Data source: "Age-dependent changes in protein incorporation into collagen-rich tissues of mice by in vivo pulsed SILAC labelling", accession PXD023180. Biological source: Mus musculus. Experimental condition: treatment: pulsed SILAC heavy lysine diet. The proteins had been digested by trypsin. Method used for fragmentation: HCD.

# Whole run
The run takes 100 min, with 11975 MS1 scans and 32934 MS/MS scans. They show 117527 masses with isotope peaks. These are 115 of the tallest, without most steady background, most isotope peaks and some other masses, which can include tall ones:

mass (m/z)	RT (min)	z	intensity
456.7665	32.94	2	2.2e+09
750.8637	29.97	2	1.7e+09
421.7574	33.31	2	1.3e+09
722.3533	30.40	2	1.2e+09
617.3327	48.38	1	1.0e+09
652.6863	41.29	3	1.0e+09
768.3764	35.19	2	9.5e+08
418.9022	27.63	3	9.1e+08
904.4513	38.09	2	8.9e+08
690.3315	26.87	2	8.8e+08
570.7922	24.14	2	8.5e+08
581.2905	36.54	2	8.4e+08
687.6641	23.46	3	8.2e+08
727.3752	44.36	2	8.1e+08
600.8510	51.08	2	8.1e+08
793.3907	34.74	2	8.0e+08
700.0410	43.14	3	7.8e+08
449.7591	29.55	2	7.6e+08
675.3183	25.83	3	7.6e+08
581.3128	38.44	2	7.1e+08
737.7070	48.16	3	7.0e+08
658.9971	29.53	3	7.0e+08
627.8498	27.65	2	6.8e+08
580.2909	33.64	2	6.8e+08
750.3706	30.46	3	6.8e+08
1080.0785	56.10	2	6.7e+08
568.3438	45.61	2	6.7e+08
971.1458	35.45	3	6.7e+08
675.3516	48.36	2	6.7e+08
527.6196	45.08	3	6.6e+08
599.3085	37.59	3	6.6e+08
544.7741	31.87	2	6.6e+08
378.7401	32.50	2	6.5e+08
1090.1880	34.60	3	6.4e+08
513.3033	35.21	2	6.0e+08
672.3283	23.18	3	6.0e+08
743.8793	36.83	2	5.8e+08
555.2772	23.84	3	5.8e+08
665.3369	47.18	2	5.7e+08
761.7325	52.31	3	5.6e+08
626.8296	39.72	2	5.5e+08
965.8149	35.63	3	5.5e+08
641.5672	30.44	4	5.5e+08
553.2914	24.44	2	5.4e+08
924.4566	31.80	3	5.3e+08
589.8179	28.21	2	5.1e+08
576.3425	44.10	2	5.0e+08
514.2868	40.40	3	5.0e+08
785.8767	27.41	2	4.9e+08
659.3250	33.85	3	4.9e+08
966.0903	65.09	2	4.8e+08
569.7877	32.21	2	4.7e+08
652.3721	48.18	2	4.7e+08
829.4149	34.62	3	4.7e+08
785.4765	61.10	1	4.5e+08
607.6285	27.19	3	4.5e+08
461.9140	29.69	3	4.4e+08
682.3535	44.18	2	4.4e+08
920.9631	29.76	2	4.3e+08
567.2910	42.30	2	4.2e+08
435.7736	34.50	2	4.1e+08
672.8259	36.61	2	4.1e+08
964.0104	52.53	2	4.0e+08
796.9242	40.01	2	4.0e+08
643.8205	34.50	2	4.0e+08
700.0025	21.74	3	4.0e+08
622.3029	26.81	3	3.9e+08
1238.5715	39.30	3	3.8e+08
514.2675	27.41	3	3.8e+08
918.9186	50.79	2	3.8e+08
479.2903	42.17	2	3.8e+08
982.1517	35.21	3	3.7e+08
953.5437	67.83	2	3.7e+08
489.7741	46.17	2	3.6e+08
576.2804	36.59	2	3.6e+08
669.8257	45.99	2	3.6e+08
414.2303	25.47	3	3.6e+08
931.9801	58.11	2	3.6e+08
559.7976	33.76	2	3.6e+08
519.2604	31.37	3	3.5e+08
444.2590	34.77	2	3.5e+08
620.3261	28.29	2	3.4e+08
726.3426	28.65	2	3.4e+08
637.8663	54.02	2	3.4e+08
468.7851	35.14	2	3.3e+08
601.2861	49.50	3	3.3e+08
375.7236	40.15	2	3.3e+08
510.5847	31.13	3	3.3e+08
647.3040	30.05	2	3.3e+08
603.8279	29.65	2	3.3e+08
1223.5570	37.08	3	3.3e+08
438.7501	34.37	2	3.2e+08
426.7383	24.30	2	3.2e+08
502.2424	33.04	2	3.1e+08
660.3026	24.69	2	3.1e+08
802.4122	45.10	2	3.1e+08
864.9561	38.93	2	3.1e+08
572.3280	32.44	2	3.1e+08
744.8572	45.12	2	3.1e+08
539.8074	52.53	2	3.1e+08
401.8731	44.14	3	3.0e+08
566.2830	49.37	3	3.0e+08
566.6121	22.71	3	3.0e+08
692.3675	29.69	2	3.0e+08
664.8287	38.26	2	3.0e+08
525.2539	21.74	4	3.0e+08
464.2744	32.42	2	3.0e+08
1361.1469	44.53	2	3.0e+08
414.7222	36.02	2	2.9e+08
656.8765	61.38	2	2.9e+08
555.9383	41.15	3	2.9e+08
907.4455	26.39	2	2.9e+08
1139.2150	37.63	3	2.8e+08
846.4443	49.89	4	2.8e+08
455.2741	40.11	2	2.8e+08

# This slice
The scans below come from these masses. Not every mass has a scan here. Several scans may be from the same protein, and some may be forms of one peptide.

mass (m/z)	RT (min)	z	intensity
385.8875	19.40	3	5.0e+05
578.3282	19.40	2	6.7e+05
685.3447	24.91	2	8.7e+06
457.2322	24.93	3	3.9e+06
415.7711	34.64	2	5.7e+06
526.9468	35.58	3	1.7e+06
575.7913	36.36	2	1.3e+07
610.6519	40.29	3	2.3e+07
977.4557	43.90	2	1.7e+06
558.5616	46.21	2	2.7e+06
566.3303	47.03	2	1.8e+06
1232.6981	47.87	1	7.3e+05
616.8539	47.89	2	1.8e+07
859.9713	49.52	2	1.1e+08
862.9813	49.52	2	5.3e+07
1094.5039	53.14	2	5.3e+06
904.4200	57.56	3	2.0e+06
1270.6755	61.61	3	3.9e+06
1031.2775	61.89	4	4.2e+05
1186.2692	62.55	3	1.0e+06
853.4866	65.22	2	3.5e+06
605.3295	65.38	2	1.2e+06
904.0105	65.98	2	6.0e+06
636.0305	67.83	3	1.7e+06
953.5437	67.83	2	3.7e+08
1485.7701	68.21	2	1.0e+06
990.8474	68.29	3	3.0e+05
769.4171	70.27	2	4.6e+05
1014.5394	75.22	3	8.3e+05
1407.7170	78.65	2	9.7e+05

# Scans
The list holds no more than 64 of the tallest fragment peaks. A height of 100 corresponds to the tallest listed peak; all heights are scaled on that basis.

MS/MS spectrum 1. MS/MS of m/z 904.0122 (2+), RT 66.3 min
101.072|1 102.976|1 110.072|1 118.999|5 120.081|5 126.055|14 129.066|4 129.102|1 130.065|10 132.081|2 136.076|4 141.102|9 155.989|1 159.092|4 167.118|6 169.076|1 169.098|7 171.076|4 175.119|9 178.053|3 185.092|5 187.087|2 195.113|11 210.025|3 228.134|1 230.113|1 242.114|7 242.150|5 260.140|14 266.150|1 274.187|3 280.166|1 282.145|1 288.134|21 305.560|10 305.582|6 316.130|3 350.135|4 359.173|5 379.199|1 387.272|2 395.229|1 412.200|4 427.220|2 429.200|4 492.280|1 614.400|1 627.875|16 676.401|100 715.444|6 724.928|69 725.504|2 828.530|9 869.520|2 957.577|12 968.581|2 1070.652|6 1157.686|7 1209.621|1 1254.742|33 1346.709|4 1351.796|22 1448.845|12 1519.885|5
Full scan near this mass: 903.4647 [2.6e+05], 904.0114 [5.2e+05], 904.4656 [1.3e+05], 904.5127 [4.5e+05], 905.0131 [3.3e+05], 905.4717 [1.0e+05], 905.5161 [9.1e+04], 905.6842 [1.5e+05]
Peaks accounted for:
175.12: y1 +R
274.19: y2 +V
387.27: y3 +L
614.40: y5 +NL
715.44: y6 +T
828.53: y7 +L
957.58: y8 +E
1070.65: y9 +I
1157.69: y10 +S
1254.74: y11 +P
627.88: y11^2
1351.80: y12 +P
676.40: y12^2
1448.85: y13 +P
724.93: y13^2
1519.89: y14 +A
288.13: b2 +TW
359.17: b3 +A
260.14: a2
141.10: int(AP-CO)
167.12: int(PP-CO)
169.10: int(AP)
185.09: int(PS)
195.11: int(PP)
228.13: int(NL)
266.15: int(APP)
282.15: int(PPS)
379.20: int(PPPS)
395.23: int(PPSI)
427.22: int(PSIE)
492.28: int(PPPSI)
159.09: imm W
Proposed peptide: TWAPPPSIELTNLLVR
Match probability: 0.99
Source protein: Fibronectin (Fn1, P11276)

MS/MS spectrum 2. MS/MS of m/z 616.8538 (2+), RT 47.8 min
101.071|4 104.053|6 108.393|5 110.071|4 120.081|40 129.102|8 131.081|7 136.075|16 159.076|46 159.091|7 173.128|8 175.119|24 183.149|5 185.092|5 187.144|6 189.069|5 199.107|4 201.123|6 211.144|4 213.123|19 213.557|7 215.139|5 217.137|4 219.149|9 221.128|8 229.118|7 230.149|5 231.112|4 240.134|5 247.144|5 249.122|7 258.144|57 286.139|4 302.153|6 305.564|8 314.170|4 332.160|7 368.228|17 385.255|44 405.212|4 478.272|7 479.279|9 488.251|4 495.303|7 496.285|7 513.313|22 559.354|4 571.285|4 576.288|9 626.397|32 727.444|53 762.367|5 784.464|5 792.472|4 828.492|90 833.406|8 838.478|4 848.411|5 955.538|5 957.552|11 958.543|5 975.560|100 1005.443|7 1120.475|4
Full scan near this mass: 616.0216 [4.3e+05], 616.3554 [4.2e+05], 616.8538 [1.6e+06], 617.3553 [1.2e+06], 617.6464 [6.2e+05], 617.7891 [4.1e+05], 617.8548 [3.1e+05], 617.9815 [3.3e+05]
Peaks accounted for:
175.12: y1 +R
385.26: y3 +PL
513.31: y4 +Q
626.40: y5 +L
727.44: y6 +T
828.49: y7 +T
975.56: y8 +F
159.08: b2 +TG
258.14: b3 +V
405.21: b4 +F
368.23: y3-NH3
495.30: y4-H2O
496.29: y4-NH3
957.55: y8-H2O
479.28: y8-H2O^2
240.13: b3-H2O
488.25: b5-H2O
131.08: a2
230.15: a3
183.15: int(PL-CO)
187.14: int(TL-CO)
211.14: int(PL)
215.14: int(TL)
219.15: int(VF-CO)
221.13: int(FT-CO)
231.11: int(FT-H2O)
247.14: int(VF)
249.12: int(FT)
101.07: imm Q
120.08: imm F
Proposed peptide: TGVFTTLQPLR
Match probability: 0.99
Source protein: Fibronectin (Fn1, P11276)

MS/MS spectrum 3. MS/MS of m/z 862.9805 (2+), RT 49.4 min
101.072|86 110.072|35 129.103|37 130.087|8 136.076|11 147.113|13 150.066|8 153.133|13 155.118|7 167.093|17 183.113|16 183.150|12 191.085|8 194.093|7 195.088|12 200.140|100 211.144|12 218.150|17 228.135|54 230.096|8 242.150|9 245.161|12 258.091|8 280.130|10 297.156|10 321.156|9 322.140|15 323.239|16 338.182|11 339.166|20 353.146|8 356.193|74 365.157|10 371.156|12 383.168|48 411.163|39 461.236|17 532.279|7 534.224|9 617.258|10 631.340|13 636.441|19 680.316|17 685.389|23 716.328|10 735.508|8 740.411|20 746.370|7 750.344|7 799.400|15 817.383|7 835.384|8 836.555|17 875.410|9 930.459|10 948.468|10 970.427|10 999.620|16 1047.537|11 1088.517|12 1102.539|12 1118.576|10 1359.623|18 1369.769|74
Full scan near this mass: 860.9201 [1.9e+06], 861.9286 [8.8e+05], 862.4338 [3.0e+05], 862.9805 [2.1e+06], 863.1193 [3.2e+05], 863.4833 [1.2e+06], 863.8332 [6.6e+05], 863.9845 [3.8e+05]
Peaks accounted for:
153.13: y1 +K[Label:13C(6)]
323.24: y3 +AV
636.44: y6 +TLV
735.51: y7 +V
836.56: y8 +T
999.62: y9 +Y
1369.77: y13
685.39: y13^2
228.14: b2 +NL
356.19: b3 +Q
740.41: y14-H2O^2
338.18: b3-H2O
339.17: b3-NH3
200.14: a2
371.16: int(PGSE)
534.22: int(PGSEY)
101.07: imm Q
136.08: imm Y
Proposed peptide: NLQPGSEYTVTLVAVK[Label:13C(6)]
Match probability: 0.99
Source protein: Fibronectin (Fn1, P11276)

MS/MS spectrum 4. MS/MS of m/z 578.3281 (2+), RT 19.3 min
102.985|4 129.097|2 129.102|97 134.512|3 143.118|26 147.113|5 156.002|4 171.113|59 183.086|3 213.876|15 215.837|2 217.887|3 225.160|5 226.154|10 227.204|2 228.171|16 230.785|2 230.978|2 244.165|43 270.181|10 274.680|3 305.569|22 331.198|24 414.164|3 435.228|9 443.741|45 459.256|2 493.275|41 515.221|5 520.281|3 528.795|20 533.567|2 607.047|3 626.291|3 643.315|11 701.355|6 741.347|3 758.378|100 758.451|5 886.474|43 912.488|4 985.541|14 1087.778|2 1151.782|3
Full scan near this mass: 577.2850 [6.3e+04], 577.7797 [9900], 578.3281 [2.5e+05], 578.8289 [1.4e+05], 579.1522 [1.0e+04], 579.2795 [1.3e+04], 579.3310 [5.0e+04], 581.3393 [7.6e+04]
Peaks accounted for:
147.11: y1 +K
244.17: y2 +P
331.20: y3 +S
459.26: y4 +Q
701.36: y6 +NQ
758.38: y7 +G
886.47: y8 +K
443.74: y8^2
985.54: y9 +V
493.28: y9^2
528.80: y10^2 +A
171.11: b2 +VA
270.18: b3 +V
912.49: b9
129.10: y1-H2O
226.15: y2-H2O
741.35: y7-NH3
435.23: y8-NH3^2
520.28: y10-NH3^2
143.12: a2
228.17: int(VK)
Proposed peptide: VAVKGNQQSPK
Match probability: 0.99
Source protein: Fibronectin (Fn1, P11276)

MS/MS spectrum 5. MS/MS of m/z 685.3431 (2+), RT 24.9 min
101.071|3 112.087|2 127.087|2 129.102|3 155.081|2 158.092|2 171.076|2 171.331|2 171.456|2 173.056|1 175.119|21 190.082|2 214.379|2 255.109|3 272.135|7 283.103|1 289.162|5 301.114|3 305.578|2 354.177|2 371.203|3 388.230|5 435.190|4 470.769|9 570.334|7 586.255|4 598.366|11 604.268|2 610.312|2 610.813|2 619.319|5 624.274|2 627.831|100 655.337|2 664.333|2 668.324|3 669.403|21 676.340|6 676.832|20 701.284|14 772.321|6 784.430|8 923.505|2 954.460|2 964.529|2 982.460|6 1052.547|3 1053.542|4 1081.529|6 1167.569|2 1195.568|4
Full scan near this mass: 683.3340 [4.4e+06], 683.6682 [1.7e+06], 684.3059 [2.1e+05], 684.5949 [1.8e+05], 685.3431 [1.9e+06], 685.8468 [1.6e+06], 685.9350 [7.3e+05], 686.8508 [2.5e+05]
Peaks accounted for:
175.12: y1 +R
289.16: y2 +N
388.23: y3 +V
598.37: y5 +PI
669.40: y6 +A
784.43: y7 +D
470.77: y8^2 +R
627.83: y11^2 +GQE
173.06: b2 +DG
301.11: b3 +Q
586.26: b5 +ER
701.28: b6 +D
772.32: b7 +A
435.19: b8^2 +P
982.46: b9 +I
1081.53: b10 +V
1195.57: b11 +N
158.09: y1-NH3
272.14: y2-NH3
371.20: y3-NH3
923.51: y8-NH3
1052.55: y9-NH3
619.32: y11-NH3^2
283.10: b3-H2O
954.46: a9
1167.57: a11
676.34: precursor-H2O^2
676.83: precursor-NH3^2
101.07: imm Q
112.09: imm R-NH3
1053.54: y9-NH3 M+1
Proposed peptide: DGQERDAPIVNR
Match probability: 0.99
Source protein: Fibronectin (Fn1, P11276)

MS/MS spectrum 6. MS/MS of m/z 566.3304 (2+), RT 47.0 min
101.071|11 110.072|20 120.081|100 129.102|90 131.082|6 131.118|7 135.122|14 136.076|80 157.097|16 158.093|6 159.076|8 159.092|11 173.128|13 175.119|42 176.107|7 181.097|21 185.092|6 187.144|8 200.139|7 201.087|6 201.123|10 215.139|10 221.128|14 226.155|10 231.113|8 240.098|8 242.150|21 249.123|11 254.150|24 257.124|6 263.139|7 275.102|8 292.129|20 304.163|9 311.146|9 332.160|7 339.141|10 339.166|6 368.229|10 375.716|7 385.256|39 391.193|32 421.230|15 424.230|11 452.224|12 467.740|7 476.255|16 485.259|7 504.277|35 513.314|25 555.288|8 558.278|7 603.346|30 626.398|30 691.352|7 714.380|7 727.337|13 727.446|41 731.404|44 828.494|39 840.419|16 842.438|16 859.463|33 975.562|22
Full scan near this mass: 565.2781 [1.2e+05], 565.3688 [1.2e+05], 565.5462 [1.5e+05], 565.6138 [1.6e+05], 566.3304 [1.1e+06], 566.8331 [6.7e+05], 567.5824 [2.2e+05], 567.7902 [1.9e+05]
Against scan 2, the neutral mass is about 101.05 Da lighter. The peaks in common include scan 2's y1, y3, y4, y5, y6, y7 and y8. Shifted by that mass: that scan's b3 to 157.10 (b2 here), b4 to 304.16 (b3 here).
Peaks accounted for:
175.12: y1 +R
385.26: y3 +PL
513.31: y4 +Q
626.40: y5 +L
727.45: y6 +T
828.49: y7 +T
975.56: y8 +F
157.10: b2 +GV
304.16: b3 +F
158.09: y1-NH3
368.23: y3-NH3
129.10: a2
101.07: imm Q
120.08: imm F
Proposed peptide: GVFTTLQPLR
Match probability: 0.99
Source protein: Fibronectin (Fn1, P11276)

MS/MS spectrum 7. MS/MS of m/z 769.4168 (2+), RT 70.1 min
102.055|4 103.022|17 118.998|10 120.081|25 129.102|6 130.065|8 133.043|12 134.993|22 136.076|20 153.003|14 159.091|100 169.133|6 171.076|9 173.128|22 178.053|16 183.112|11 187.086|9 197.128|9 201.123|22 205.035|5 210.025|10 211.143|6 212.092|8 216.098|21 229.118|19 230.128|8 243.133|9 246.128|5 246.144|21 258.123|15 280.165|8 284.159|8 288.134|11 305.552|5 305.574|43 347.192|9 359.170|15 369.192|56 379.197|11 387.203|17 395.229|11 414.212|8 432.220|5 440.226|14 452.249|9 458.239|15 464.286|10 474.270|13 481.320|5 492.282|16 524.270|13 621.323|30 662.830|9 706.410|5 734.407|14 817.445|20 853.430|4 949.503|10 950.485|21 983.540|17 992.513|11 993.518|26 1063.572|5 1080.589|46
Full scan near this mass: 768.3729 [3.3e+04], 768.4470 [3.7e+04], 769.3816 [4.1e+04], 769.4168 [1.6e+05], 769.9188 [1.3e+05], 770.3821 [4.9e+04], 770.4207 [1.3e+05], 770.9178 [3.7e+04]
Peaks accounted for:
246.14: y2 +NL
347.19: y3 +T
983.54: y9
1080.59: y10 +P
201.12: b2 +VT
387.20: b3 +W
458.24: b4 +A
949.50: b9
229.12: y2-NH3
1063.57: y10-NH3
183.11: b2-H2O
369.19: b3-H2O
440.23: b4-H2O
173.13: a2
359.17: int(TWA)
379.20: int(PPPS)
395.23: int(PPSI)
492.28: int(PPPSI)
524.27: int(PPSIE)
621.32: int(PPPSIE)
102.06: imm E
159.09: imm W
Proposed peptide: VTWAPPPSIELTNL
Match probability: 0.99
Source protein: Fibronectin (Fn1, P11276)

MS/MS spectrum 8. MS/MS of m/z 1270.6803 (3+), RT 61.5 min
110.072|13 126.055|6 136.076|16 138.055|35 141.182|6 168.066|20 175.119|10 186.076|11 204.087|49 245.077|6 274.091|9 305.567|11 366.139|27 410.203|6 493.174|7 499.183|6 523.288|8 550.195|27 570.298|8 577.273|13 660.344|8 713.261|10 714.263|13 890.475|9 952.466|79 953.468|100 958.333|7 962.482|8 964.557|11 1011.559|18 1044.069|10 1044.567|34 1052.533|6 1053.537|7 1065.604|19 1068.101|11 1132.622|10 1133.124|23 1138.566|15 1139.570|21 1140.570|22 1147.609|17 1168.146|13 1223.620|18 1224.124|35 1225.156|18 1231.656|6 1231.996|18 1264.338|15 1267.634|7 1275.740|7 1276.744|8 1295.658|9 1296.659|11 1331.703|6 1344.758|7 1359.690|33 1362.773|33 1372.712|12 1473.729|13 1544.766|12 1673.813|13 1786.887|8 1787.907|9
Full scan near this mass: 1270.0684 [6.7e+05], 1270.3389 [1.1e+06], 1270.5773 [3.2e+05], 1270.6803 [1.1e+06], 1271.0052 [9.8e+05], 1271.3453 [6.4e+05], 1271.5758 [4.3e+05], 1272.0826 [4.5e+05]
Peaks accounted for:
175.12: y1 +R
577.27: y4 +SWE
890.48: y7 +LTV
1147.61: y10 +TGV
1359.69: y12 +PD
1473.73: y13 +N
1544.77: y14 +A
1673.81: y15 +E
1786.89: y16 +L
962.48: y17^2 +H
1223.62: y22^2
1231.66: y34^3
964.56: b9
1065.60: b10 +T
1275.74: b12 +PL
1362.77: b13 +S
1011.56: b19^2
1068.10: b20^2 +L
1132.62: b21^2 +E
1168.15: b22^2 +A
1225.16: b23^2 +N
953.47: y17-H2O^2
1344.76: b13-H2O
1372.71: b26-H2O^2
1264.34: precursor-NH3^3
410.20: int(PPTN)
523.29: int(PPTNL)
660.34: int(PPTNLH)
110.07: imm H
1133.12: b21^2 M+1
1224.12: y22^2 M+1
1232.00: y34^3 M+1
1276.74: b12 M+1
Proposed peptide: DAPIVNRVVTPLSPPTNLHLEANPDTGVLTVSWER at M+2
Match probability: 0.90
Source protein: Fibronectin (Fn1, P11276)

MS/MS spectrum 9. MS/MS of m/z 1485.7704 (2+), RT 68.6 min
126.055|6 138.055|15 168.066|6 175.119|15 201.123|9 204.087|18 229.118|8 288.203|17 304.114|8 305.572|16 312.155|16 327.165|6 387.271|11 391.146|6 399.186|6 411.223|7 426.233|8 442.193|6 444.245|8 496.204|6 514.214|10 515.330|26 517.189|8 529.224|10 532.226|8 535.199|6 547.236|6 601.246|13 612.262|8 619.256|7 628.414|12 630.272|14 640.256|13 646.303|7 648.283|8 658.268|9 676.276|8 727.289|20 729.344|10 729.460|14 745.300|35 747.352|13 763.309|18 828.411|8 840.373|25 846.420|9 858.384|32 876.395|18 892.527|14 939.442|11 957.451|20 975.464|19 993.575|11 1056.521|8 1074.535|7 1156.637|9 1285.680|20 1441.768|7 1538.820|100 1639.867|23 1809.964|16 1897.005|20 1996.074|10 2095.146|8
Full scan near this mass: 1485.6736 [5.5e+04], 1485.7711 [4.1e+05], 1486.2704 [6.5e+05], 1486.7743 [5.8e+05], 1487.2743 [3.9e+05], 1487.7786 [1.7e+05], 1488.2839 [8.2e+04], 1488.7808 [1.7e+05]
Peaks accounted for:
175.12: y1 +R
288.20: y2 +L
387.27: y3 +V
515.33: y4 +Q
628.41: y5 +I
729.46: y6 +T
892.53: y7 +Y
993.58: y8 +T
1156.64: y9 +Y
1285.68: y10 +E
1441.77: y12 +GV
1538.82: y13 +P
1639.87: y14 +T
1809.96: y16 +GL
1897.01: y17 +S
1996.07: y18 +V
2095.15: y19 +V
229.12: b2 +EV
532.23: b5 +TSD
619.26: b6 +S
676.28: b7 +G
763.31: b8 +S
876.40: b9 +I
975.46: b10 +V
1074.54: b11 +V
312.16: b3-H2O
399.19: b4-H2O
514.21: b5-H2O
601.25: b6-H2O
658.27: b7-H2O
745.30: b8-H2O
858.38: b9-H2O
957.45: b10-H2O
1056.52: b11-H2O
201.12: a2
648.28: a7
304.11: int(TSD)
391.15: int(TSDS)
Proposed peptide: EVTSDSGSIVVSGLTPGVEYTYTIQVLR
Match probability: 0.99
Source protein: Fibronectin (Fn1, P11276)

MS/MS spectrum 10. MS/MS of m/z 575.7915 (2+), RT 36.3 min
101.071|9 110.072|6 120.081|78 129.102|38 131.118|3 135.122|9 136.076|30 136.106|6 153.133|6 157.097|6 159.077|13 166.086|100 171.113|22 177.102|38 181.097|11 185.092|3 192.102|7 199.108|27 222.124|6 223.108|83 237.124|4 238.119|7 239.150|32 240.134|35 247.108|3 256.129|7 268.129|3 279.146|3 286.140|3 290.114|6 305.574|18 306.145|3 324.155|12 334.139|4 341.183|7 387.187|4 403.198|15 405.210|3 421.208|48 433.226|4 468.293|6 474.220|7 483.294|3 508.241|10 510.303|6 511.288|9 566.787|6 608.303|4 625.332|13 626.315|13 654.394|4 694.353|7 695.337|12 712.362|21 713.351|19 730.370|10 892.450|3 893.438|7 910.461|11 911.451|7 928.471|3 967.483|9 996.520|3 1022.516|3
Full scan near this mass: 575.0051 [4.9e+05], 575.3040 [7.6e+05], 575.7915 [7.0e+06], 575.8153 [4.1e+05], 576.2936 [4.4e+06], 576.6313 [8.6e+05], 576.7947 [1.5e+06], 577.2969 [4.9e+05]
Peaks accounted for:
166.09: y1 +F
223.11: y2 +G
324.16: y3 +T
421.21: y4 +P
508.24: y5 +S
1022.52: y10
730.37: b7
928.47: b9 +PT
306.15: y3-H2O
403.20: y4-H2O
239.15: b2-H2O
240.13: b2-NH3
341.18: b3-NH3
510.30: b5-H2O
511.29: b5-NH3
625.33: b6-H2O
626.32: b6-NH3
712.36: b7-H2O
713.35: b7-NH3
405.21: b8-H2O^2
910.46: b9-H2O
911.45: b9-NH3
967.48: b10-H2O
101.07: a1
566.79: precursor-H2O^2
157.10: int(SP-CO)
159.08: int(TG)
171.11: int(GL)
181.10: int(PT-H2O)
185.09: int(SP)
199.11: int(PT)
238.12: int(PTG-H2O)
256.13: int(PTG)
286.14: int(GLD)
387.19: int(TGLD)
120.08: imm F
Proposed peptide: QKTGLDSPTGF
Match probability: 0.99
Source protein: Fibronectin (Fn1, P11276)

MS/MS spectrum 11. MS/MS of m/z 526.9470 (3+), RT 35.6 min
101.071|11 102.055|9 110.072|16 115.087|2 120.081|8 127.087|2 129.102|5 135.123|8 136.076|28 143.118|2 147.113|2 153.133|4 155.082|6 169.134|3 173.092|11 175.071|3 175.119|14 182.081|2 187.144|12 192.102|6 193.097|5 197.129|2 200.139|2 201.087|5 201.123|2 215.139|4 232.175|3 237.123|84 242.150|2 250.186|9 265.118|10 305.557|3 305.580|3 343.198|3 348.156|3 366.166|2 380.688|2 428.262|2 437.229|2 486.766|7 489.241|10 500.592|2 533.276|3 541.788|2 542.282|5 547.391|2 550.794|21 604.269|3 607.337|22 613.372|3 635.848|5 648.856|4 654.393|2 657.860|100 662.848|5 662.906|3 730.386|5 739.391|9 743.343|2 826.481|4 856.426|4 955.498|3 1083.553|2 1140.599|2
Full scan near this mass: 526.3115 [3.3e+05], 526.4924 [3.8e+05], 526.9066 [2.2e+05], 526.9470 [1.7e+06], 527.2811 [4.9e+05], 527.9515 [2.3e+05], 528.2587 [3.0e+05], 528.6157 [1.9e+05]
Peaks accounted for:
175.12: y1 +R
489.24: y4 +GQE
604.27: y5 +D
380.69: y6^2 +R
437.23: y7^2 +L
486.77: y8^2 +V
550.79: y9^2 +Q
607.34: y10^2 +I
657.86: y11^2 +T
739.39: y12^2 +Y
265.12: b2 +TY
366.17: b3 +T
743.34: y6-NH3
856.43: y7-NH3
955.50: y8-NH3
1083.55: y9-NH3
541.79: y9-H2O^2
542.28: y9-NH3^2
648.86: y11-H2O^2
730.39: y12-H2O^2
348.16: b3-H2O
237.12: a2
187.14: int(TI-CO)
197.13: int(TI-H2O)
215.14: int(TI)
242.15: int(IQ)
343.20: int(TIQ)
101.07: imm Q
102.06: imm E
136.08: imm Y
Proposed peptide: TYTIQVLRDGQER
Match probability: 0.99
Source protein: Fibronectin (Fn1, P11276)

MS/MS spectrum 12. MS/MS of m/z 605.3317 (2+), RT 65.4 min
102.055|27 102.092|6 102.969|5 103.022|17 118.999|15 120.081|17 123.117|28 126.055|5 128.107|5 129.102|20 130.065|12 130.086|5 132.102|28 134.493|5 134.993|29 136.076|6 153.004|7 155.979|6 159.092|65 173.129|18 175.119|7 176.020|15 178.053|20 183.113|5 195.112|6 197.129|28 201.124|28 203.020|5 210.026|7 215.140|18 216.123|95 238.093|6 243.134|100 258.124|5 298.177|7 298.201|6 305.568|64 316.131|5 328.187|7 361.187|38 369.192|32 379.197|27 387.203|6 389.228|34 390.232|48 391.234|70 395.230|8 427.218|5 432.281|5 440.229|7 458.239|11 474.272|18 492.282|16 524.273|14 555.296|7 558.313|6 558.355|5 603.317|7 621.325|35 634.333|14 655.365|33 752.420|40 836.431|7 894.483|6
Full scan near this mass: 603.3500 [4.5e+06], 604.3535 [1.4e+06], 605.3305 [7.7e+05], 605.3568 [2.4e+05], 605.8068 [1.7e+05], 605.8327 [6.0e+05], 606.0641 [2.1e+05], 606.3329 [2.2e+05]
Against scan 7, the neutral mass is about 328.17 Da lighter. Recurring here: that scan's b2, b3 and b4. Shifted by that mass: that scan's y9 to 655.37 (y6 here), y10 to 752.42 (y7 here).
Peaks accounted for:
132.10: y1 +L
558.31: y5
655.37: y6 +P
752.42: y7 +P
201.12: b2 +VT
387.20: b3 +W
458.24: b4 +A
555.30: b5 +P
836.43: b8 +PPS
243.13: y2-H2O
183.11: b2-H2O
369.19: b3-H2O
440.23: b4-H2O
634.33: b6-H2O
173.13: a2
298.18: int(PSI)
379.20: int(PPPS)
395.23: int(PPSI)
427.22: int(PSIE)
492.28: int(PPPSI)
524.27: int(PPSIE)
621.33: int(PPPSIE)
102.06: imm E
159.09: imm W
Proposed peptide: VTWAPPPSIEL
Match probability: 0.99
Source protein: Fibronectin (Fn1, P11276)

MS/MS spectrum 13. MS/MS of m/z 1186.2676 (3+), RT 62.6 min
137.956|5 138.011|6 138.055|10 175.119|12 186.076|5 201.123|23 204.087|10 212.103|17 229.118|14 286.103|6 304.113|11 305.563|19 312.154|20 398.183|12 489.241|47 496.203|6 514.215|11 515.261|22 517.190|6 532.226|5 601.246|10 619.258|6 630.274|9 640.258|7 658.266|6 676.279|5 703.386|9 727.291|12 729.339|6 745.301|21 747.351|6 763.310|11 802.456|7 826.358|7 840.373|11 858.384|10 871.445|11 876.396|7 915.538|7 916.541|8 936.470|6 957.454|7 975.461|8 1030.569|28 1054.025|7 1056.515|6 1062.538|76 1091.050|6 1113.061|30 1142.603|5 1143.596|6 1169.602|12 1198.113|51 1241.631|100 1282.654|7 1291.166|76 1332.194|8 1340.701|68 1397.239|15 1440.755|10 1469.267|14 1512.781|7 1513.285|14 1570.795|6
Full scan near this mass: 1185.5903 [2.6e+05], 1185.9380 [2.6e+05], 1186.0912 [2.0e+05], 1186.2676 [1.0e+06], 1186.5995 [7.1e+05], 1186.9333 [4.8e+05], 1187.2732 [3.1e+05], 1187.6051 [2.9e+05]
Peaks accounted for:
175.12: y1 +R
489.24: y4 +GQE
871.45: y14^2
1062.54: y18^2
1113.06: y19^2 +T
1169.60: y20^2 +L
1198.11: y21^2 +G
1241.63: y22^2 +S
1291.17: y23^2 +V
1340.70: y24^2 +V
1397.24: y25^2 +I
1440.76: y26^2 +S
1469.27: y27^2 +G
1512.78: y28^2 +S
229.12: b2 +EV
532.23: b5 +TSD
619.26: b6 +S
676.28: b7 +G
763.31: b8 +S
876.40: b9 +I
975.46: b10 +V
1054.03: y18-NH3^2
1282.65: y23-NH3^2
1332.19: y24-NH3^2
312.15: b3-H2O
514.22: b5-H2O
601.25: b6-H2O
658.27: b7-H2O
745.30: b8-H2O
858.38: b9-H2O
957.45: b10-H2O
1056.52: b11-H2O
201.12: a2
286.10: int(TSD-H2O)
304.11: int(TSD)
1513.29: y28^2 M+1
Proposed peptide: EVTSDSGSIVVSGLTPGVEYTYTIQVLRDGQER at M+1
Match probability: 0.90
Source protein: Fibronectin (Fn1, P11276)

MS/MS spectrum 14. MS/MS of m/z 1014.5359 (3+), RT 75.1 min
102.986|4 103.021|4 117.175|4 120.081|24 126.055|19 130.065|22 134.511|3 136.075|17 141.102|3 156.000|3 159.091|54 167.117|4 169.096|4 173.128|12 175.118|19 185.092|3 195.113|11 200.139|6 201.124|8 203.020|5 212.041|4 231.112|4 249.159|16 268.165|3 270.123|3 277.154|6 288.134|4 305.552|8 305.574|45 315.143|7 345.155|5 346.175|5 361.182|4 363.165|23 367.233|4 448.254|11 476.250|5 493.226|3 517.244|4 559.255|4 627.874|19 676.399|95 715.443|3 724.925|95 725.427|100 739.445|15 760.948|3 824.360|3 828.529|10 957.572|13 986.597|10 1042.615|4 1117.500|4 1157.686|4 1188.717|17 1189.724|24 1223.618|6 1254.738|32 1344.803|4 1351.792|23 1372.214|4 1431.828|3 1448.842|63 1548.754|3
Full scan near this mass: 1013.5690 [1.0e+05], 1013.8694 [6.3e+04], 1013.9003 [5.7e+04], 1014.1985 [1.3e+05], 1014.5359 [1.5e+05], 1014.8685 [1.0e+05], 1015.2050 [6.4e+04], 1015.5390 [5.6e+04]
Peaks accounted for:
175.12: y1 +R
715.44: y6
828.53: y7 +L
957.57: y8 +E
1157.69: y10 +SI
1254.74: y11 +P
627.87: y11^2
1351.79: y12 +P
676.40: y12^2
1448.84: y13 +P
724.93: y13^2
363.17: b3 +FTN
476.25: b4 +I
1431.83: y13-NH3
231.11: b2-H2O
345.16: b3-H2O
448.25: a4
141.10: int(AP-CO)
167.12: int(PP-CO)
169.10: int(AP)
173.13: int(VT-CO)
185.09: int(PS)
195.11: int(PP)
201.12: int(VT)
268.17: int(IGP)
270.12: int(TW-H2O)
288.13: int(TW)
120.08: imm F
159.09: imm W
725.43: y13^2 M+1
Proposed peptide: FTNIGPDTMRVTWAPPPSIELTNLLVR at M+3
Match probability: 0.90
Source protein: Fibronectin (Fn1, P11276)

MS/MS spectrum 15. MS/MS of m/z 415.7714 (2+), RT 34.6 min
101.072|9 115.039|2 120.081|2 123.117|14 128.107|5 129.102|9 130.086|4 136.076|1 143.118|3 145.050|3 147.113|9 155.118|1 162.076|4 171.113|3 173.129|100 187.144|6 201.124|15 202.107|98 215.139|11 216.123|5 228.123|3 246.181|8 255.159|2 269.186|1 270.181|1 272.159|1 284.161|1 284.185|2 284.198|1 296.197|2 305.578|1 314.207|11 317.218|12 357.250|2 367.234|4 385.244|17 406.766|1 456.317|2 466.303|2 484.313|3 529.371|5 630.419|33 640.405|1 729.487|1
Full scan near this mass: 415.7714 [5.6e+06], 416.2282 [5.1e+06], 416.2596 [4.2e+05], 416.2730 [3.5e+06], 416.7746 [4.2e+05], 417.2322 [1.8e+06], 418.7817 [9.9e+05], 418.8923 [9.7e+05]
Peaks accounted for:
147.11: y1 +K
246.18: y2 +V
317.22: y3 +A
529.37: y5 +LV
630.42: y6 +T
729.49: y7 +V
201.12: b2 +TV
129.10: y1-H2O
130.09: y1-NH3
284.16: b3-H2O
173.13: a2
406.77: precursor-H2O^2
143.12: int(VA-CO)
171.11: int(VA)
187.14: int(TL-CO)
215.14: int(TL)
270.18: int(VAV)
284.20: int(LVA)
296.20: int(VTL-H2O)
314.21: int(VTL)
385.24: int(TLVA)
Proposed peptide: TVTLVAVK
Match probability: 0.99
Source protein: Fibronectin (Fn1, P11276)

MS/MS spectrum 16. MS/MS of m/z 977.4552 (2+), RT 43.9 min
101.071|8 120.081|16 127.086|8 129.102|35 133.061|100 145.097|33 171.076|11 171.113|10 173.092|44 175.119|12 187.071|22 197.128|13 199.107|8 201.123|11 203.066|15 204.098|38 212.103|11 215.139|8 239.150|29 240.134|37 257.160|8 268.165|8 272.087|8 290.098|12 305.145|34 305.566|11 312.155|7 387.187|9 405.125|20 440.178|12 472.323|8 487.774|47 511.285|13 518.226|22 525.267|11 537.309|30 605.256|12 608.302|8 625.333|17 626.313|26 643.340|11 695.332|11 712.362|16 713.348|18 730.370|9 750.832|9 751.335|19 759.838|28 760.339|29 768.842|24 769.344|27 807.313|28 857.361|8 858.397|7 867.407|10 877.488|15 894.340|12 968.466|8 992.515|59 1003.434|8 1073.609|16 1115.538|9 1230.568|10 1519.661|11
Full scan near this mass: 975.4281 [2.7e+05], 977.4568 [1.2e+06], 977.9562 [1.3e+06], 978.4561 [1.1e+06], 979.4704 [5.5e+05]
Peaks accounted for:
133.06: y1 +N
204.10: y2 +A
305.15: y3 +T
257.16: b2 +QK
643.34: b6
730.37: b7 +S
768.84: b15^2
187.07: y2-NH3
239.15: b2-H2O
240.13: b2-NH3
511.29: b5-NH3
625.33: b6-H2O
626.31: b6-NH3
712.36: b7-H2O
713.35: b7-NH3
1115.54: b11-NH3
1230.57: b12-NH3
1519.66: b15-NH3
759.84: b15-H2O^2
101.07: a1
145.10: int(TA-CO)
171.11: int(GL)
173.09: int(TA)
197.13: int(IT-H2O)
199.11: int(PT)
203.07: int(DS)
215.14: int(IT)
272.09: int(DSS-H2O)
290.10: int(DSS)
387.19: int(TGLD)
405.13: int(DSSD)
518.23: int(PTGFD)
605.26: int(PTGFDS)
120.08: imm F
760.34: b15-H2O^2 M+1
769.34: b15^2 M+1
Proposed peptide: QKTGLDSPTGFDSSDITAN
Match probability: 0.90
Source protein: Fibronectin (Fn1, P11276)

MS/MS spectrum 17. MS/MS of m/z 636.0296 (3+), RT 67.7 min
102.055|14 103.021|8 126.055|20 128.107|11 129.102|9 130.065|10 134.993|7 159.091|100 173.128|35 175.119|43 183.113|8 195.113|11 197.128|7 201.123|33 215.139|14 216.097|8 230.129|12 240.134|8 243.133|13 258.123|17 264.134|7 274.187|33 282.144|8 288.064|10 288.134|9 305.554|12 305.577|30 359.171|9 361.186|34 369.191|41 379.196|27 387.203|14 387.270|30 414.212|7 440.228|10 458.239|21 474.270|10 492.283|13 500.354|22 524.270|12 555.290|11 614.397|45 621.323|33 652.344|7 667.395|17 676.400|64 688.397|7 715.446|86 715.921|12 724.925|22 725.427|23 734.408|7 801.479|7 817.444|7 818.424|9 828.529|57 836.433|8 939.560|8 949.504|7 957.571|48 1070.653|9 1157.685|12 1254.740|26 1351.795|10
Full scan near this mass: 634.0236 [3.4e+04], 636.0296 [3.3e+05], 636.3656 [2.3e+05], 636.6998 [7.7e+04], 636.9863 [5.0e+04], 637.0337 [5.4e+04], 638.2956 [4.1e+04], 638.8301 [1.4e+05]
Against scan 1, the neutral mass is about 99.06 Da heavier. The peaks in common include scan 1's y7, y8, y9, y10, y11, y12, y12^2 and y13^2. Moved by the same mass: that scan's b3 to 458.24 (b4 here).
Peaks accounted for:
175.12: y1 +R
274.19: y2 +V
387.27: y3 +L
500.35: y4 +L
614.40: y5 +N
715.45: y6 +T
828.53: y7 +L
957.57: y8 +E
1070.65: y9 +I
1157.69: y10 +S
1254.74: y11 +P
1351.80: y12 +P
676.40: y12^2
724.93: y13^2 +P
201.12: b2 +VT
387.20: b3 +W
458.24: b4 +A
555.29: b5 +P
652.34: b6 +P
836.43: b8 +PS
949.50: b9 +I
939.56: y8-H2O
667.40: y12-H2O^2
715.92: y13-H2O^2
183.11: b2-H2O
369.19: b3-H2O
440.23: b4-H2O
818.42: b8-H2O
173.13: a2
195.11: int(PP)
197.13: int(LT-H2O)
215.14: int(LT)
216.10: int(TN)
230.13: int(WA-CO)
243.13: int(IE)
258.12: int(WA)
264.13: int(PPS-H2O)
282.14: int(PPS)
288.13: int(TW)
359.17: int(TWA)
379.20: int(PPPS)
492.28: int(PPPSI)
524.27: int(PPSIE)
621.32: int(PPPSIE)
102.06: imm E
159.09: imm W
725.43: y13^2 M+1
Proposed peptide: VTWAPPPSIELTNLLVR
Match probability: 0.99
Source protein: Fibronectin (Fn1, P11276)

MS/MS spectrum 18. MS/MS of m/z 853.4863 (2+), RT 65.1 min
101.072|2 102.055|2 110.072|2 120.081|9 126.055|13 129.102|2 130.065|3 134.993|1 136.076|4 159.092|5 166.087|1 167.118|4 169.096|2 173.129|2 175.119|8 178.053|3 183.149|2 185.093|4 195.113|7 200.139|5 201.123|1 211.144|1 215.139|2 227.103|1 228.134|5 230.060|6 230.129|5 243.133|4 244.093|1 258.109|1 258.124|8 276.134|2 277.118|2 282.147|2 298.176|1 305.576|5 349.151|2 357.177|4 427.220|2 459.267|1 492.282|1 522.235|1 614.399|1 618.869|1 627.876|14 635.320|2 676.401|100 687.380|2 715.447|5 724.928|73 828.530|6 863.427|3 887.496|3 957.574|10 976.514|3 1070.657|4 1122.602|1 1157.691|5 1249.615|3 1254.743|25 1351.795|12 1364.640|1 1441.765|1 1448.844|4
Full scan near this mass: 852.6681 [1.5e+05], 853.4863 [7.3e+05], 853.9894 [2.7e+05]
Relative to scan 1, the neutral mass is about 101.05 Da lighter. Recurring here: that scan's y9, y10, y11, y11^2, y12, y12^2, y13 and y13^2. Moved by the same mass: that scan's b3 to 258.12 (b2 here).
Peaks accounted for:
175.12: y1 +R
614.40: y5
715.45: y6 +T
828.53: y7 +L
957.57: y8 +E
1070.66: y9 +I
1157.69: y10 +S
1254.74: y11 +P
627.88: y11^2
1351.80: y12 +P
676.40: y12^2
1448.84: y13 +P
724.93: y13^2
258.12: b2 +WA
618.87: y11-H2O^2
230.13: a2
167.12: int(PP-CO)
169.10: int(AP)
173.13: int(SI-CO)
185.09: int(PS)
195.11: int(PP)
200.14: int(NL-CO)
201.12: int(SI)
215.14: int(LT)
228.13: int(NL)
243.13: int(IE)
282.15: int(PPS)
298.18: int(PSI)
427.22: int(PSIE)
492.28: int(PPPSI)
102.06: imm E
159.09: imm W
Proposed peptide: WAPPPSIELTNLLVR
Match probability: 0.99
Source protein: Fibronectin (Fn1, P11276)

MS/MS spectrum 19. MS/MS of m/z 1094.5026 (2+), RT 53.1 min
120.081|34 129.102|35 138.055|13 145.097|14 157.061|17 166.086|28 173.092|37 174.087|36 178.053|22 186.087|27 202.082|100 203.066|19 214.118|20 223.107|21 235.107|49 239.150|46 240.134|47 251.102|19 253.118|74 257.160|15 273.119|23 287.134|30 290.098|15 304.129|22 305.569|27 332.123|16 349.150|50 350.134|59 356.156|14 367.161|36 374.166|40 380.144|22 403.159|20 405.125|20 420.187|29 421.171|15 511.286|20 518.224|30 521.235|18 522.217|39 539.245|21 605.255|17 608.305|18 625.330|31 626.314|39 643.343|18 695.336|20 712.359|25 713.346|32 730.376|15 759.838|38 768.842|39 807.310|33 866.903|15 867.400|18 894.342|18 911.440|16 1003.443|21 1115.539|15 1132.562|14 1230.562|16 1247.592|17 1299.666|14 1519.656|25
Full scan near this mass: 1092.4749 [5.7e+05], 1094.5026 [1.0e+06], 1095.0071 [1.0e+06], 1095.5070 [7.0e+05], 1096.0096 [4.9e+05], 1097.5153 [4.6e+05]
Compared with scan 16, the neutral mass is about 234.09 Da heavier. The peaks in common include scan 16's b2, b6, b7 and b15^2. Shifted by that mass: that scan's y1 to 367.16 (y3 here), y3 to 539.25 (y5 here).
Peaks accounted for:
166.09: y1 +F
253.12: y2 +S
367.16: y3 +N
539.25: y5 +TA
257.16: b2 +QK
643.34: b6
730.38: b7 +S
1132.56: b11
1247.59: b12 +D
768.84: b15^2 +SSD
235.11: y2-H2O
349.15: y3-H2O
350.13: y3-NH3
420.19: y4-H2O
421.17: y4-NH3
521.24: y5-H2O
522.22: y5-NH3
239.15: b2-H2O
240.13: b2-NH3
511.29: b5-NH3
625.33: b6-H2O
626.31: b6-NH3
712.36: b7-H2O
713.35: b7-NH3
1115.54: b11-NH3
1230.56: b12-NH3
1519.66: b15-NH3
759.84: b15-H2O^2
866.90: b17-H2O^2
867.40: b17-NH3^2
1003.44: b20-NH3^2
145.10: int(TA-CO)
173.09: int(TA)
174.09: int(NS-CO)
186.09: int(AN)
202.08: int(NS)
203.07: int(DS)
273.12: int(ANS)
287.13: int(TAN)
290.10: int(DSS)
374.17: int(TANS)
405.13: int(DSSD)
518.22: int(PTGFD)
605.26: int(PTGFDS)
120.08: imm F
Proposed peptide: QKTGLDSPTGFDSSDITANSF
Match probability: 0.99
Source protein: Fibronectin (Fn1, P11276)

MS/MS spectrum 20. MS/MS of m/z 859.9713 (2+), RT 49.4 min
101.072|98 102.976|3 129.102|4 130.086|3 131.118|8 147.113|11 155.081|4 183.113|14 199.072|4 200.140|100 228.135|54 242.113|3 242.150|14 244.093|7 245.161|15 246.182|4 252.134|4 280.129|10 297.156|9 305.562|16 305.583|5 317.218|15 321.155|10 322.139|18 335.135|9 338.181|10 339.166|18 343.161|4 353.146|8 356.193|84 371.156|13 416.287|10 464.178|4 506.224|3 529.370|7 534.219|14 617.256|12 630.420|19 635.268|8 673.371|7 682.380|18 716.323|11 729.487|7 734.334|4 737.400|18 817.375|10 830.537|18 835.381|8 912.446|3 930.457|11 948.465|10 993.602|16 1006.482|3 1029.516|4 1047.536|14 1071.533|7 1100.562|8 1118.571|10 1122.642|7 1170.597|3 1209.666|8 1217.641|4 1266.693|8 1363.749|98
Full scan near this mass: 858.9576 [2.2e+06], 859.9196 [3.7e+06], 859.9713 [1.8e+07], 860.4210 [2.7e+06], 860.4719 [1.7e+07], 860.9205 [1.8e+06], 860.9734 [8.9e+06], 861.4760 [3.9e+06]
Relative to scan 3, the neutral mass is about 6.02 Da lighter. Shared peaks include scan 3's b2 and b3. Shifted by that mass: that scan's y1 to 147.11, y3 to 317.22, y6 to 630.42, y7 to 729.49, y8 to 830.54.
Peaks accounted for:
147.11: y1 +K
246.18: y2 +V
317.22: y3 +A
416.29: y4 +V
529.37: y5 +L
630.42: y6 +T
729.49: y7 +V
830.54: y8 +T
993.60: y9 +Y
1122.64: y10 +E
1209.67: y11 +S
1266.69: y12 +G
1363.75: y13 +P
682.38: y13^2
228.14: b2 +NL
356.19: b3 +Q
129.10: y1-H2O
130.09: y1-NH3
673.37: y13-H2O^2
737.40: y14-H2O^2
338.18: b3-H2O
339.17: b3-NH3
200.14: a2
155.08: int(PG)
242.11: int(PGS)
242.15: int(LQ)
371.16: int(PGSE)
534.22: int(PGSEY)
635.27: int(PGSEYT)
101.07: imm Q
Proposed peptide: NLQPGSEYTVTLVAVK
Match probability: 0.99
Source protein: Fibronectin (Fn1, P11276)

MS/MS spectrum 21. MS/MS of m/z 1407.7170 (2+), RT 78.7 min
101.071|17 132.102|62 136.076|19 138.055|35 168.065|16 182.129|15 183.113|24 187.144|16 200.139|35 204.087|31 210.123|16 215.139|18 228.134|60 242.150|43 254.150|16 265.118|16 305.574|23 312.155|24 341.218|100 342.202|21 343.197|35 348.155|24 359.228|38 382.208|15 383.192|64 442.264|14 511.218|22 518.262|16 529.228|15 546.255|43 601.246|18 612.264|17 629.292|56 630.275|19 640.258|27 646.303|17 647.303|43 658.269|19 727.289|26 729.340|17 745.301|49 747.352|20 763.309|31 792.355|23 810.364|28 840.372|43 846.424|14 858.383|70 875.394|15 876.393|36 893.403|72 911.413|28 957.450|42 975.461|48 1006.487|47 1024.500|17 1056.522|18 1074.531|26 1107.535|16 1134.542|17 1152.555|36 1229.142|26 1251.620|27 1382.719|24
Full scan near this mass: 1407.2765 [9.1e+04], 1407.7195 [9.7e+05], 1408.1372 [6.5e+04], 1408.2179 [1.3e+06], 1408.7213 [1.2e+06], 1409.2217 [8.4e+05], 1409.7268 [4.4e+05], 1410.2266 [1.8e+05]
Compared with scan 9, this peptide measures about 156.11 Da lighter. Recurring here: scan 9's b8, b9, b10 and b11. Shifted by that mass: that scan's y4 to 359.23 (y3 here), y13 to 1382.72 (y12 here).
Peaks accounted for:
132.10: y1 +L
359.23: y3 +QV
1382.72: y12
763.31: b8
876.39: b9 +I
975.46: b10 +V
1074.53: b11 +V
341.22: y3-H2O
342.20: y3-NH3
312.16: b3-H2O
601.25: b6-H2O
658.27: b7-H2O
745.30: b8-H2O
858.38: b9-H2O
957.45: b10-H2O
1056.52: b11-H2O
254.15: int(PGV)
343.20: int(TIQ)
383.19: int(PGVE)
442.26: int(TIQV)
529.23: int(YTYT)
546.26: int(PGVEY)
647.30: int(PGVEYT)
101.07: imm Q
136.08: imm Y
Proposed peptide: EVTSDSGSIVVSGLTPGVEYTYTIQVL
Match probability: 0.90
Source protein: Fibronectin (Fn1, P11276)

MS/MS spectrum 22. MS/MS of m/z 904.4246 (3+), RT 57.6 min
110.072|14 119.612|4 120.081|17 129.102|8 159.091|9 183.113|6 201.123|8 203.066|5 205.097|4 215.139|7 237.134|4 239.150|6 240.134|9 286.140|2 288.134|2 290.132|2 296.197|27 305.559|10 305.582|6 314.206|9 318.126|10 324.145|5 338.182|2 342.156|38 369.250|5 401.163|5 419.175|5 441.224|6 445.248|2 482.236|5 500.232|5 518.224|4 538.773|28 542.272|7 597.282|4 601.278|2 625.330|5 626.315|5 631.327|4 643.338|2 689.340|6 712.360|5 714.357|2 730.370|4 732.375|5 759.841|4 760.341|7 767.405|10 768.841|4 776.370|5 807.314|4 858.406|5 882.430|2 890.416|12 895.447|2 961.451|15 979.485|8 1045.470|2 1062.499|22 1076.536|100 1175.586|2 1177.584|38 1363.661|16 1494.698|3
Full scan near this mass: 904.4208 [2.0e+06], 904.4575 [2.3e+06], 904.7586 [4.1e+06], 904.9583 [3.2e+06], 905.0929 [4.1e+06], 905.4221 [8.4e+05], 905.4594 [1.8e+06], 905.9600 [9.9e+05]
Compared with scan 19, the neutral mass is about 523.26 Da heavier. The peaks in common include scan 19's b6, b7 and b15^2. Moved by the same mass: scan 19's y1 to 689.34 (y5 here), y2 to 776.37 (y6 here), y3 to 890.42 (y7 here), y5 to 1062.50 (y9 here).
Peaks accounted for:
205.10: y1 +W
342.16: y2 +H
441.22: y3 +V
542.27: y4 +T
689.34: y5 +F
776.37: y6 +S
890.42: y7 +N
961.45: y8 +A
1062.50: y9 +T
1175.59: y10 +I
643.34: b6
730.37: b7 +S
768.84: b15^2
324.15: y2-H2O
1045.47: y9-NH3
239.15: b2-H2O
240.13: b2-NH3
120.08: b2-H2O^2
625.33: b6-H2O
626.32: b6-NH3
712.36: b7-H2O
759.84: b15-H2O^2
286.14: int(GLD)
338.18: int(TVH)
401.16: int(DSPT)
518.22: int(PTGFD)
110.07: imm H
159.09: imm W
760.34: b15-H2O^2 M+1
Proposed peptide: QKTGLDSPTGFDSSDITANSFTVHW
Match probability: 0.99
Source protein: Fibronectin (Fn1, P11276)

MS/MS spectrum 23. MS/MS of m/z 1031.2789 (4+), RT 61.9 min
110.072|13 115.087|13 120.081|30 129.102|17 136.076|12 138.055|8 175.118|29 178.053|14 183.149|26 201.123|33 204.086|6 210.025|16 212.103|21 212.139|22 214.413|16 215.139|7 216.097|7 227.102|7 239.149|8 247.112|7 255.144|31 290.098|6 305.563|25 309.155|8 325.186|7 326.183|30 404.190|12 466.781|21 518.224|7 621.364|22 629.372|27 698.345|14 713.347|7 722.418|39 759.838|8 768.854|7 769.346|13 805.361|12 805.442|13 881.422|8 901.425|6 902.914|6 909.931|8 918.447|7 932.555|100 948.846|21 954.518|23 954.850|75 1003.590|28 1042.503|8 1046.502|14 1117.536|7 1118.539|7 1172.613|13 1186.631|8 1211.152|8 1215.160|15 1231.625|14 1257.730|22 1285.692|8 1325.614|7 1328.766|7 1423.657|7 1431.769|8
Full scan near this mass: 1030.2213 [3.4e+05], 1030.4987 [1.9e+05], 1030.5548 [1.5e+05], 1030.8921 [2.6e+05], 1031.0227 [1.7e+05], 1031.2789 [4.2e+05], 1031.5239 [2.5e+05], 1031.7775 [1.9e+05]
Peaks accounted for:
175.12: y1 +R
722.42: y6
932.56: y8 +PI
466.78: y8^2
1003.59: y9 +A
239.15: b2-H2O
120.08: b2-H2O^2
713.35: b7-NH3
759.84: b15-H2O^2
902.91: b18-NH3^2
1423.66: b27-NH3^2
290.10: int(DSS)
518.22: int(PTGFD)
110.07: imm H
136.08: imm Y
Proposed peptide: QKTGLDSPTGFDSSDITANSFTVHWVAPRAPITGYIIR at M+3
Match probability: 0.40
Alternative assignments: QKTGLDSPTGFDSSDITAN[Deamidated]SFTVHWVAPRAPITGYIIR at M+2 (confidence 0.20); another sequence or form (confidence 0.40)
Deamidation and a 13C precursor both add about 1 Da.
Source protein: Fibronectin (Fn1, P11276), if the peptide is right

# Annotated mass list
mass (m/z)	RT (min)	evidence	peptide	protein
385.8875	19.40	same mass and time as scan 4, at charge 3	VAVKGNQQSPK	Fn1
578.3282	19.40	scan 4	VAVKGNQQSPK	Fn1
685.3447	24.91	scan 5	DGQERDAPIVNR	Fn1
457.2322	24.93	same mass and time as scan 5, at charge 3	DGQERDAPIVNR	Fn1
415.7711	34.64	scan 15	TVTLVAVK	Fn1
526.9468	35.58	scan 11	TYTIQVLRDGQER	Fn1
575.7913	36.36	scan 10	QKTGLDSPTGF	Fn1
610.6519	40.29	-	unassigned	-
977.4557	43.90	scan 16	QKTGLDSPTGFDSSDITAN	Fn1
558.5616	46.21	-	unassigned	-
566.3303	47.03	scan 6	GVFTTLQPLR	Fn1
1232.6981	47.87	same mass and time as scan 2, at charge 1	TGVFTTLQPLR	Fn1
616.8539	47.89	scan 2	TGVFTTLQPLR	Fn1
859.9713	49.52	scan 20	NLQPGSEYTVTLVAVK	Fn1
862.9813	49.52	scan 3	NLQPGSEYTVTLVAVK[Label:13C(6)]	Fn1
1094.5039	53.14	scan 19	QKTGLDSPTGFDSSDITANSF	Fn1
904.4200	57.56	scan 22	QKTGLDSPTGFDSSDITANSFTVHW	Fn1
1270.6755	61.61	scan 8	DAPIVNRVVTPLSPPTNLHLEANPDTGVLTVSWER at M+2	Fn1
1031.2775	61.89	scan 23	QKTGLDSPTGFDSSDITANSFTVHWVAPRAPITGYIIR at M+3 (only a guess)	Fn1, if the peptide is right
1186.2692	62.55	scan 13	EVTSDSGSIVVSGLTPGVEYTYTIQVLRDGQER at M+1	Fn1
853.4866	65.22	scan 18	WAPPPSIELTNLLVR	Fn1
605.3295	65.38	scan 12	VTWAPPPSIEL	Fn1
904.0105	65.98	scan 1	TWAPPPSIELTNLLVR	Fn1
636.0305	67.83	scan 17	VTWAPPPSIELTNLLVR	Fn1
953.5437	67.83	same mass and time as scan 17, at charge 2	VTWAPPPSIELTNLLVR	Fn1
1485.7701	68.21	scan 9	EVTSDSGSIVVSGLTPGVEYTYTIQVLR	Fn1
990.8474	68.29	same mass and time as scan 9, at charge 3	EVTSDSGSIVVSGLTPGVEYTYTIQVLR	Fn1
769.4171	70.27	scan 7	VTWAPPPSIELTNL	Fn1
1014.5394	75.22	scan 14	FTNIGPDTMRVTWAPPPSIELTNLLVR at M+3	Fn1
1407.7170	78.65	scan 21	EVTSDSGSIVVSGLTPGVEYTYTIQVL	Fn1

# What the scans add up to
- Scans 1, 2, 3, 4, 5, 6, 7, 8, 9, 10, 11, 12, 13, 14, 15, 16, 17, 18, 19, 20, 21 and 22: 21 peptides of Fibronectin (Fn1, P11276). These scans cover residues 1054-1076, 1078-1088, 1129-1196, 1365-1391 and 1444-1468 of its 2477 residues. Scan 23 may belong here too.